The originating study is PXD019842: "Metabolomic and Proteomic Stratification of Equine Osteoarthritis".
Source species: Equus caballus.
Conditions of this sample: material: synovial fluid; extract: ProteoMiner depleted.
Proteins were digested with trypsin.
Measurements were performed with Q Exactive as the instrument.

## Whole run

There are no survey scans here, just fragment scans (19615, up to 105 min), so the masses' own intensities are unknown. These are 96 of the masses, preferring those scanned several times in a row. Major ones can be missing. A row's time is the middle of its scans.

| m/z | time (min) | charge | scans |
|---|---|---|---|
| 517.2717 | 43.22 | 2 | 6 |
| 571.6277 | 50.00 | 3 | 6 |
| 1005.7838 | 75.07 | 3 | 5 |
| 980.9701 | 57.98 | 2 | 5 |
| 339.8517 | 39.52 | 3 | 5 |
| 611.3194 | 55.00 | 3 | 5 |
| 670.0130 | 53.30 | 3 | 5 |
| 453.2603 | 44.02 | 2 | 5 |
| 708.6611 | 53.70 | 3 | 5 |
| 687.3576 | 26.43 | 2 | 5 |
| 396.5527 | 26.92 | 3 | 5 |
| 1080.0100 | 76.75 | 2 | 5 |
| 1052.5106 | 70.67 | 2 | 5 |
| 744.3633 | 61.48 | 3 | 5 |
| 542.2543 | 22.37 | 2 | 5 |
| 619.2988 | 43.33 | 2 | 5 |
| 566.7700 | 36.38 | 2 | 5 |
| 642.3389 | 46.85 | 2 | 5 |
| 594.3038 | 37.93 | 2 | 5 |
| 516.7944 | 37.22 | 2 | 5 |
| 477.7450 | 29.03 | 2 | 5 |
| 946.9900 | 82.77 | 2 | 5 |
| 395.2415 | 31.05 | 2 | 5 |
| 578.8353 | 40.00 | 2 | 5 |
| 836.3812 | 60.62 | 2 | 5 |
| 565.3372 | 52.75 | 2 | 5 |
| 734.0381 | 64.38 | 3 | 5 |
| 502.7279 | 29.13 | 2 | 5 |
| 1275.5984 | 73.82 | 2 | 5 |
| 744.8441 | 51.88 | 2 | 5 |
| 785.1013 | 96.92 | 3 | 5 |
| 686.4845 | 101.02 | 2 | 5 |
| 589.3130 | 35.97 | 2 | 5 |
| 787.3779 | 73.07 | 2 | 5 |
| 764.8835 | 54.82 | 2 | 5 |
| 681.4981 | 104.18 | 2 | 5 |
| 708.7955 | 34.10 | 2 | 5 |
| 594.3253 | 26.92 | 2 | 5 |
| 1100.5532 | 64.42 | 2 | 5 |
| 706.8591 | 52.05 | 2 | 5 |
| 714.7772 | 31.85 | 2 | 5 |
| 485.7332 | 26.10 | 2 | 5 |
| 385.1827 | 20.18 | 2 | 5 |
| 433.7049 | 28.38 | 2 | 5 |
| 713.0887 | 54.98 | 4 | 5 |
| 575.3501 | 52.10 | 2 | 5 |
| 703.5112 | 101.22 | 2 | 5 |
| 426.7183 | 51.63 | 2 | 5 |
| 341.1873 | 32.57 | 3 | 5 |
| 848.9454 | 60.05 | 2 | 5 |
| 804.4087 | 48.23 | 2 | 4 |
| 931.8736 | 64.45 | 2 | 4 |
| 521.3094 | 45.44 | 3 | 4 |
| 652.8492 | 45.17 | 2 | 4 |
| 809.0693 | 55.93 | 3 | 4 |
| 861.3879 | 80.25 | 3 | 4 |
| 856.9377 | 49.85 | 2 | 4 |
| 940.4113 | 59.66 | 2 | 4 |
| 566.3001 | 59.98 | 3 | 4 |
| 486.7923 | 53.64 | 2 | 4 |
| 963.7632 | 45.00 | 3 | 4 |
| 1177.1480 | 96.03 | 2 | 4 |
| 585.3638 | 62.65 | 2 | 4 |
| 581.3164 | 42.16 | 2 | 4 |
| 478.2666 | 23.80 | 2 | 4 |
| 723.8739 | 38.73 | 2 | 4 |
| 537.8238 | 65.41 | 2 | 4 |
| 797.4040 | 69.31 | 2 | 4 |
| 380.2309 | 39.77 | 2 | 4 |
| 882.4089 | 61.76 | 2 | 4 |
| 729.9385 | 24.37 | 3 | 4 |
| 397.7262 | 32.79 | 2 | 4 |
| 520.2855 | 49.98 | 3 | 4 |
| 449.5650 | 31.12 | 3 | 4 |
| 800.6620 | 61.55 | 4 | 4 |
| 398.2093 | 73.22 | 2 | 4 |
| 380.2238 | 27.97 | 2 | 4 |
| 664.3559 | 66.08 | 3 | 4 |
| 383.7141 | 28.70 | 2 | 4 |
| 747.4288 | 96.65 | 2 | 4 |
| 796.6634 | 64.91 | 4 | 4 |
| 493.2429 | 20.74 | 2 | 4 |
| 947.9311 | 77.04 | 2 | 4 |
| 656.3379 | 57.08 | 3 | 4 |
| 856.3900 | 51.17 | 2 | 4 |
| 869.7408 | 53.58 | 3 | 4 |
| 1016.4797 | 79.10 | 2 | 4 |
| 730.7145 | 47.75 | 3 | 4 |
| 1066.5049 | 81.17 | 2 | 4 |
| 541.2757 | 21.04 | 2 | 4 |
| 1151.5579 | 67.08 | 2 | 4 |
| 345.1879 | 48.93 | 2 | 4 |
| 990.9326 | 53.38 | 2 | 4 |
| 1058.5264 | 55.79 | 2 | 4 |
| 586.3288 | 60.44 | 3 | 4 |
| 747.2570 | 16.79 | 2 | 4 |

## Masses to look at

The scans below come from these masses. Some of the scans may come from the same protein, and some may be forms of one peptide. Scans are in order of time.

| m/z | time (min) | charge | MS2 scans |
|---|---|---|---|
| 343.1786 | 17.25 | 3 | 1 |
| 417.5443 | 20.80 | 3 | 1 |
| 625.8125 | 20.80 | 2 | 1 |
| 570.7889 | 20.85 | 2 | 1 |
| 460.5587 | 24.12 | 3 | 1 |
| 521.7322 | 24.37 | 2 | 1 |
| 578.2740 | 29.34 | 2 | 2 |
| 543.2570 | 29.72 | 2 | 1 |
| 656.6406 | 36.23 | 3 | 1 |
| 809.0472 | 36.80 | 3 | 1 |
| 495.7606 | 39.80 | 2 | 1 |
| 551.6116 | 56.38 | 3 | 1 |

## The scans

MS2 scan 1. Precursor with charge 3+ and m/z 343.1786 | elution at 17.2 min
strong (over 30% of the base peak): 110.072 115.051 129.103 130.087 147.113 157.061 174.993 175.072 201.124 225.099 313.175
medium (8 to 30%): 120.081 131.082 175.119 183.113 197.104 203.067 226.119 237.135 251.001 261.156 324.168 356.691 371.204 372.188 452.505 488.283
Possible identities: {"SDLSHVQNK": "firm, 99%"}
Annotation: {"147.113": "y(1) +K", "261.156": "y(2) +N", "131.082": "y(2)^2+", "488.283": "y(4) +VQ", "313.175": "y(5)^2+ +H", "356.691": "y(6)^2+ +S", "203.067": "b(2) +SD", "129.103": "y(1)-18", "130.087": "y(1)-17", "371.204": "y(3)-18", "372.188": "y(3)-17", "175.072": "a(2)", "324.168": "internal SHV", "110.072": "imm(H)"}

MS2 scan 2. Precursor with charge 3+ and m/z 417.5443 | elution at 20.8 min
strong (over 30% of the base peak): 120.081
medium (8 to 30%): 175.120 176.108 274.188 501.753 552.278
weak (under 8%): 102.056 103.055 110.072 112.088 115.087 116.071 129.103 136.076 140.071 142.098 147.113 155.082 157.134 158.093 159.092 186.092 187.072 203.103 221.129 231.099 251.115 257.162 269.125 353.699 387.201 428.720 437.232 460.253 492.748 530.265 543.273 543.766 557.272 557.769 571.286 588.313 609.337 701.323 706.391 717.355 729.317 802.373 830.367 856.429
Possible identities: {"FTEREQGEVR": "firm, 99%"}
Annotation: {"175.120": "y(1) +R", "274.188": "y(2) +V", "460.253": "y(4) +GE", "588.313": "y(5) +Q", "717.355": "y(6) +E", "437.232": "y(7)^2+ +R", "501.753": "y(8)^2+ +E", "552.278": "y(9)^2+ +T", "158.093": "y(1)-17", "257.162": "y(2)-17", "571.286": "y(5)-17", "856.429": "y(7)-17", "428.720": "y(7)-17^2+", "492.748": "y(8)-18^2+", "543.273": "y(9)-18^2+", "543.766": "y(9)-17^2+", "221.129": "a(2)", "187.072": "internal GE", "203.103": "internal TE-28", "231.099": "internal TE", "387.201": "internal TER", "102.056": "imm(E)", "112.088": "imm(R-17)", "120.081": "imm(F)"}

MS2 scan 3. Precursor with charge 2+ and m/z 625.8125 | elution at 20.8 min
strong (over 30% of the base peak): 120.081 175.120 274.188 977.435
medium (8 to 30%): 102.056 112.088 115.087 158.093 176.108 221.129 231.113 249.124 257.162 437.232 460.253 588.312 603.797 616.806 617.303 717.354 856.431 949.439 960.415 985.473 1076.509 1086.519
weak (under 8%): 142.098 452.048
The same neutral mass as scan 2, at another charge and at about the same time. Recurring here: that scan's y(1), y(2), y(4), y(5), y(6) and y(7)^2+.
Possible identities: {"FTEREQGEVR": "firm, 99%"}
Annotation: {"175.120": "y(1) +R", "274.188": "y(2) +V", "460.253": "y(4) +GE", "588.312": "y(5) +Q", "717.354": "y(6) +E", "437.232": "y(7)^2+ +R", "249.124": "b(2) +FT", "977.435": "b(8)", "1076.509": "b(9) +V", "158.093": "y(1)-17", "257.162": "y(2)-17", "856.431": "y(7)-17", "985.473": "y(8)-17", "1086.519": "y(9)-17", "231.113": "b(2)-18", "960.415": "b(8)-17", "221.129": "a(2)", "949.439": "a(8)", "616.806": "prec-18^2+", "617.303": "prec-17^2+", "102.056": "imm(E)", "112.088": "imm(R-17)", "120.081": "imm(F)"}

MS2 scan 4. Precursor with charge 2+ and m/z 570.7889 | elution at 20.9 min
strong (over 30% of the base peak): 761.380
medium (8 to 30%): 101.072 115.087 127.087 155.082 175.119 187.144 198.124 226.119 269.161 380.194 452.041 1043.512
Possible identities: {"PGPQPSAETTR": "good, 85%"}
Annotation: {"175.119": "y(1) +R", "761.380": "y(7)", "1043.512": "y(10) +GPQ", "155.082": "b(2) +PG", "380.194": "b(4) +PQ", "127.087": "a(2)", "198.124": "internal PQ-28", "226.119": "internal PQ", "101.072": "imm(Q)"}

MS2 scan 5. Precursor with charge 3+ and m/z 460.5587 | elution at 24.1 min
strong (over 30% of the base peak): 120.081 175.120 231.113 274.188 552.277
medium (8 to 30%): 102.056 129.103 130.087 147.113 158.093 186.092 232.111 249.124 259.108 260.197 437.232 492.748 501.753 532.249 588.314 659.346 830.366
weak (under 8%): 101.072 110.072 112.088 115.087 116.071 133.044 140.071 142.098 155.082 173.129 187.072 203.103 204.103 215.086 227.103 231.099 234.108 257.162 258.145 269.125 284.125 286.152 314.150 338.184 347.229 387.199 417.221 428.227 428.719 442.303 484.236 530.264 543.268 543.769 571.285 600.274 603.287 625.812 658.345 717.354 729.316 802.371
Compared with scan 2, this peptide measures about 129.04 Da heavier. Shared peaks include scan 2's y(1), y(2), y(5), y(6), y(7)^2+, y(8)^2+ and y(9)^2+.
Possible identities: {"EFTEREQGEVR": "firm, 99%"}
Annotation: {"175.120": "y(1) +R", "274.188": "y(2) +V", "588.314": "y(5) +QGE", "717.354": "y(6) +E", "437.232": "y(7)^2+ +R", "501.753": "y(8)^2+ +E", "552.277": "y(9)^2+ +T", "625.812": "y(10)^2+ +F", "158.093": "y(1)-17", "257.162": "y(2)-17", "571.285": "y(5)-17", "428.227": "y(7)-18^2+", "428.719": "y(7)-17^2+", "492.748": "y(8)-18^2+", "543.268": "y(9)-18^2+", "543.769": "y(9)-17^2+", "259.108": "b(2)-18", "102.056": "a(1)", "249.124": "a(2)", "187.072": "internal GE", "203.103": "internal TE-28", "231.099": "internal TE", "286.152": "internal ER", "387.199": "internal TER", "101.072": "imm(Q)", "112.088": "imm(R-17)", "120.081": "imm(F)"}

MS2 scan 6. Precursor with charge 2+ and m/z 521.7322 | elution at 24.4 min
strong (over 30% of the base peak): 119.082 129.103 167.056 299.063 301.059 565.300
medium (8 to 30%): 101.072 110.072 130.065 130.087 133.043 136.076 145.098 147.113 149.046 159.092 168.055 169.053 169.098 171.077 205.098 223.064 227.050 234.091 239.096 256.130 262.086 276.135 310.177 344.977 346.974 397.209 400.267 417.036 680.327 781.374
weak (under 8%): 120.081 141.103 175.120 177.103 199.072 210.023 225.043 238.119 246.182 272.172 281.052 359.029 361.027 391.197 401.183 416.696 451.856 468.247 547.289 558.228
Possible identities: {"TC[Carbamidomethyl]TDPASYK": "firm, 99%"}
Annotation: {"147.113": "y(1) +K", "310.177": "y(2) +Y", "397.209": "y(3) +S", "468.247": "y(4) +A", "565.300": "y(5) +P", "680.327": "y(6) +D", "781.374": "y(7) +T", "262.086": "b(2) +TC[Carbamidomethyl]", "129.103": "y(1)-18", "130.087": "y(1)-17", "547.289": "y(5)-18", "234.091": "a(2)", "238.119": "internal PAS-18", "256.130": "internal PAS", "133.043": "imm(C(cam))", "136.076": "imm(Y)"}

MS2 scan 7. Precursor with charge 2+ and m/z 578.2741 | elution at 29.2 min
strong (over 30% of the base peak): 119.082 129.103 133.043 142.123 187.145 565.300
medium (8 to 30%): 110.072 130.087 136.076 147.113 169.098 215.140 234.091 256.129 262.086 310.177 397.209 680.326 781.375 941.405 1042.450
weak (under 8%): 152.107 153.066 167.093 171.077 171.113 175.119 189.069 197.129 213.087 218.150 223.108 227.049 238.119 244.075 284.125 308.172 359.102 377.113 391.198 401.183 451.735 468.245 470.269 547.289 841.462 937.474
Compared with scan 6, this peptide measures about 113.08 Da heavier. The peaks in common include scan 6's y(1), y(2), y(3), y(4), y(5), y(6) and y(7).
Possible identities: {"ITC[Carbamidomethyl]TDPASYK": "firm, 99%"}
Annotation: {"147.113": "y(1) +K", "310.177": "y(2) +Y", "397.209": "y(3) +S", "468.245": "y(4) +A", "565.300": "y(5) +P", "680.326": "y(6) +D", "781.375": "y(7) +T", "941.405": "y(8) +C[Carbamidomethyl]", "1042.450": "y(9) +T", "215.140": "b(2) +IT", "129.103": "y(1)-18", "130.087": "y(1)-17", "547.289": "y(5)-18", "197.129": "b(2)-18", "187.145": "a(2)", "169.098": "internal PA", "213.087": "internal DP", "234.091": "internal TC[Carbamidomethyl]-28", "238.119": "internal PAS-18", "244.075": "internal TC[Carbamidomethyl]-18", "256.129": "internal PAS", "262.086": "internal TC[Carbamidomethyl]", "284.125": "internal DPA", "359.102": "internal C[Carbamidomethyl]TD-18", "377.113": "internal C[Carbamidomethyl]TD", "133.043": "imm(C(cam))", "136.076": "imm(Y)"}

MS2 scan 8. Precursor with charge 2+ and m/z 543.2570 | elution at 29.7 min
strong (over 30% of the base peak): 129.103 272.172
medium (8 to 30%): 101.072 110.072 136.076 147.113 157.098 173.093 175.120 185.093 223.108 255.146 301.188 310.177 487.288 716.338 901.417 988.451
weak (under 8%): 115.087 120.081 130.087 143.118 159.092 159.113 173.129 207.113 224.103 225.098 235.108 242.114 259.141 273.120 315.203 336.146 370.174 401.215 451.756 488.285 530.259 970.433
Possible identities: {"PSGQWEEPR": "firm, 99%"}
Annotation: {"175.120": "y(1) +R", "272.172": "y(2) +P", "401.215": "y(3) +E", "530.259": "y(4) +E", "716.338": "y(5) +W", "901.417": "y(7) +GQ", "988.451": "y(8) +S", "185.093": "b(2) +PS", "242.114": "b(3) +G", "370.174": "b(4) +Q", "255.146": "y(2)-17", "970.433": "y(8)-18", "224.103": "b(3)-18", "157.098": "a(2)", "273.120": "internal SGQ", "101.072": "imm(Q)", "159.092": "imm(W)"}

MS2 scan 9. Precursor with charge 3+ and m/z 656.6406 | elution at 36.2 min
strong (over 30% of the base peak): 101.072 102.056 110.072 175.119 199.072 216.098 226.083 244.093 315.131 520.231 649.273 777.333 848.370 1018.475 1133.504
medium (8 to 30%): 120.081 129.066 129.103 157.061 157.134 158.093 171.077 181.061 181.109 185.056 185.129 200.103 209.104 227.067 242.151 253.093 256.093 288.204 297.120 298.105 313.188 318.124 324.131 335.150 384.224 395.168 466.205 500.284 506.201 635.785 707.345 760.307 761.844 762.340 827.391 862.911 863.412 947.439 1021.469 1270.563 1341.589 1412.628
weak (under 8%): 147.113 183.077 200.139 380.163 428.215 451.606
Possible identities: {"NEAIQAAHDAVAQEGQC[Carbamidomethyl]R": "firm, 99%"}
Annotation: {"175.119": "y(1) +R", "335.150": "y(2) +C[Carbamidomethyl]", "520.231": "y(4) +GQ", "649.273": "y(5) +E", "777.333": "y(6) +Q", "848.370": "y(7) +A", "947.439": "y(8) +V", "1018.475": "y(9) +A", "1133.504": "y(10) +D", "1270.563": "y(11) +H", "635.785": "y(11)^2+", "1341.589": "y(12) +A", "1412.628": "y(13) +A", "827.391": "y(15)^2+ +IQ", "862.911": "y(16)^2+ +A", "244.093": "b(2) +NE", "315.131": "b(3) +A", "428.215": "b(4) +I", "1021.469": "b(10)", "158.093": "y(1)-17", "318.124": "y(2)-17", "760.307": "y(6)-17", "380.163": "y(6)-18^2+", "761.844": "y(14)-18^2+", "762.340": "y(14)-17^2+", "226.083": "b(2)-18", "227.067": "b(2)-17", "297.120": "b(3)-18", "298.105": "b(3)-17", "216.098": "a(2)", "157.134": "internal AI-28", "181.109": "internal AH-28", "185.129": "internal AI", "200.103": "internal QA", "209.104": "internal AH", "242.151": "internal IQ", "253.093": "internal HD", "313.188": "internal AIQ", "324.131": "internal AHD", "384.224": "internal AIQA", "395.168": "internal AAHD", "101.072": "imm(Q)", "102.056": "imm(E)", "110.072": "imm(H)", "863.412": "y(16)^2+ isotope"}

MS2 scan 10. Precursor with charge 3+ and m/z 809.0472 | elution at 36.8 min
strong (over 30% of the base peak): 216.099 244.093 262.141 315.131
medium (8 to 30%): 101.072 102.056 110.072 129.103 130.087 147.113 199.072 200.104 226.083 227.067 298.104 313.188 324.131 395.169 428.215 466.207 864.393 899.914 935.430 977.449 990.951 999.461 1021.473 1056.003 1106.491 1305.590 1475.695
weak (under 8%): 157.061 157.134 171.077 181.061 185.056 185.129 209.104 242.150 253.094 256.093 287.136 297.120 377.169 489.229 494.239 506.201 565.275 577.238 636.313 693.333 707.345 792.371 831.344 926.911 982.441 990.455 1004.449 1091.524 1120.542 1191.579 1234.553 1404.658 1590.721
Against scan 9, the neutral mass is about 457.22 Da heavier. Shared peaks include scan 9's b(2), b(3), b(4) and b(10). Moved by the same mass: scan 9's y(2) to 792.371 (y(6) here), y(4) to 977.449 (y(8) here), y(5) to 1106.491 (y(9) here), y(6) to 1234.553 (y(10) here), y(7) to 1305.590 (y(11) here).
Possible identities: {"NEAIQAAHDAVAQEGQC[Carbamidomethyl]RVDDK": "firm, 99%"}
Annotation: {"147.113": "y(1) +K", "262.141": "y(2) +D", "377.169": "y(3) +D", "792.371": "y(6) +C[Carbamidomethyl]RV", "977.449": "y(8) +GQ", "489.229": "y(8)^2+", "1106.491": "y(9) +E", "1234.553": "y(10) +Q", "1305.590": "y(11) +A", "1404.658": "y(12) +V", "1475.695": "y(13) +A", "1590.721": "y(14) +D", "864.393": "y(15)^2+ +H", "899.914": "y(16)^2+ +A", "935.430": "y(17)^2+ +A", "999.461": "y(18)^2+ +Q", "1056.003": "y(19)^2+ +I", "1091.524": "y(20)^2+ +A", "244.093": "b(2) +NE", "315.131": "b(3) +A", "428.215": "b(4) +I", "1021.473": "b(10)", "1120.542": "b(11) +V", "1191.579": "b(12) +A", "129.103": "y(1)-18", "130.087": "y(1)-17", "926.911": "y(17)-17^2+", "990.455": "y(18)-18^2+", "990.951": "y(18)-17^2+", "226.083": "b(2)-18", "227.067": "b(2)-17", "297.120": "b(3)-18", "298.104": "b(3)-17", "1004.449": "b(10)-17", "216.099": "a(2)", "287.136": "a(3)", "157.134": "internal AI-28", "185.129": "internal AI", "200.104": "internal QA", "209.104": "internal AH", "242.150": "internal IQ", "253.094": "internal HD", "313.188": "internal AIQ", "324.131": "internal AHD", "395.169": "internal AAHD", "101.072": "imm(Q)", "102.056": "imm(E)", "110.072": "imm(H)"}

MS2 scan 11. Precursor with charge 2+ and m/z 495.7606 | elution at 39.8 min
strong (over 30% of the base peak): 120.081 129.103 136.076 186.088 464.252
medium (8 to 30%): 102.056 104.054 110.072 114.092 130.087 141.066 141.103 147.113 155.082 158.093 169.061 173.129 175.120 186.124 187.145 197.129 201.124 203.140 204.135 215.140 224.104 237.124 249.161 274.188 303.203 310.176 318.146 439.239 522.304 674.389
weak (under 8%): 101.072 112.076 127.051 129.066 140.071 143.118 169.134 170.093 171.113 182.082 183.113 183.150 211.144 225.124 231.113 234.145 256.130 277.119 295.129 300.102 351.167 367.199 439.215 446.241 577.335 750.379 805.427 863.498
Possible identities: {"ANMPLPGYK": "firm, 99%"}
Annotation: {"147.113": "y(1) +K", "310.176": "y(2) +Y", "367.199": "y(3) +G", "464.252": "y(4) +P", "577.335": "y(5) +L", "674.389": "y(6) +P", "805.427": "y(7) +M", "186.088": "b(2) +AN", "129.103": "y(1)-18", "130.087": "y(1)-17", "446.241": "y(4)-18", "169.061": "b(2)-17", "300.102": "b(3)-17", "158.093": "a(2)", "318.146": "internal PGY", "439.239": "internal MPLP", "104.054": "imm(M)", "136.076": "imm(Y)"}

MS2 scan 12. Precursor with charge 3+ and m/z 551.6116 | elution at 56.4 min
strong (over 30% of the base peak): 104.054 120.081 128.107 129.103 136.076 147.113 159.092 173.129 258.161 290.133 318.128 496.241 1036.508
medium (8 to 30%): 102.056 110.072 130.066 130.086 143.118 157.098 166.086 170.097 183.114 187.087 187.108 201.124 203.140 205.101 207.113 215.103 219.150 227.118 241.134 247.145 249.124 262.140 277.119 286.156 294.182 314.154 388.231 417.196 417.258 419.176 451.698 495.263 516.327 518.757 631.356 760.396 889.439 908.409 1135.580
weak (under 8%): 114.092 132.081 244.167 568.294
Possible identities: {"VTMWVFEEDVGGRK": "firm, 99%"}
Annotation: {"147.113": "y(1) +K", "417.258": "y(4) +GGR", "516.327": "y(5) +V", "631.356": "y(6) +D", "760.396": "y(7) +E", "889.439": "y(8) +E", "1036.508": "y(9) +F", "518.757": "y(9)^2+", "1135.580": "y(10) +V", "568.294": "y(10)^2+", "201.124": "b(2) +VT", "129.103": "y(1)-18", "130.086": "y(1)-17", "183.114": "b(2)-18", "314.154": "b(3)-18", "173.129": "a(2)", "157.098": "internal VG", "187.108": "internal DV-28", "215.103": "internal DV", "219.150": "internal VF-28", "247.145": "internal VF", "249.124": "internal FE-28", "258.161": "internal WV-28", "277.119": "internal FE", "286.156": "internal WV", "290.133": "internal MW-28", "318.128": "internal MW", "417.196": "internal MWV", "419.176": "internal TMW", "102.056": "imm(E)", "104.054": "imm(M)", "120.081": "imm(F)", "159.092": "imm(W)"}

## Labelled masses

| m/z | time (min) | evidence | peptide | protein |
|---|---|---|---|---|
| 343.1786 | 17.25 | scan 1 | SDLSHVQNK | SYNCRIP |
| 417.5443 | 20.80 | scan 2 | FTEREQGEVR | UCHL1 |
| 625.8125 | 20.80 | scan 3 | FTEREQGEVR | UCHL1 |
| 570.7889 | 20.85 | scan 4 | PGPQPSAETTR | - |
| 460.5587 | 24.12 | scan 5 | EFTEREQGEVR | UCHL1 |
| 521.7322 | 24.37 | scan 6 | TC[Carbamidomethyl]TDPASYK | ACAN |
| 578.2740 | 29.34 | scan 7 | ITC[Carbamidomethyl]TDPASYK | ACAN |
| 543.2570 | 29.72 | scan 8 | PSGQWEEPR | ACAN |
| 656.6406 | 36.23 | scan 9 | NEAIQAAHDAVAQEGQC[Carbamidomethyl]R | UCHL1 |
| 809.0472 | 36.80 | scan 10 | NEAIQAAHDAVAQEGQC[Carbamidomethyl]RVDDK | UCHL1 |
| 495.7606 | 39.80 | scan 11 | ANMPLPGYK | PLS3 |
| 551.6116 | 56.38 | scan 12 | VTMWVFEEDVGGRK | GPD1 |

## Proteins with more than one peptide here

- Scans 2, 3, 5, 9 and 10: 4 peptides of Ubiquitin carboxyl-terminal hydrolase isozyme L1 (UCHL1, Q9GM50). These scans cover residues 136-157 and 203-213 of its 223 residues.
- Scans 6, 7 and 8: 3 peptides of Aggrecan core protein (ACAN, F7C3C6). These scans cover residues 2627-2645 of its 2665 residues.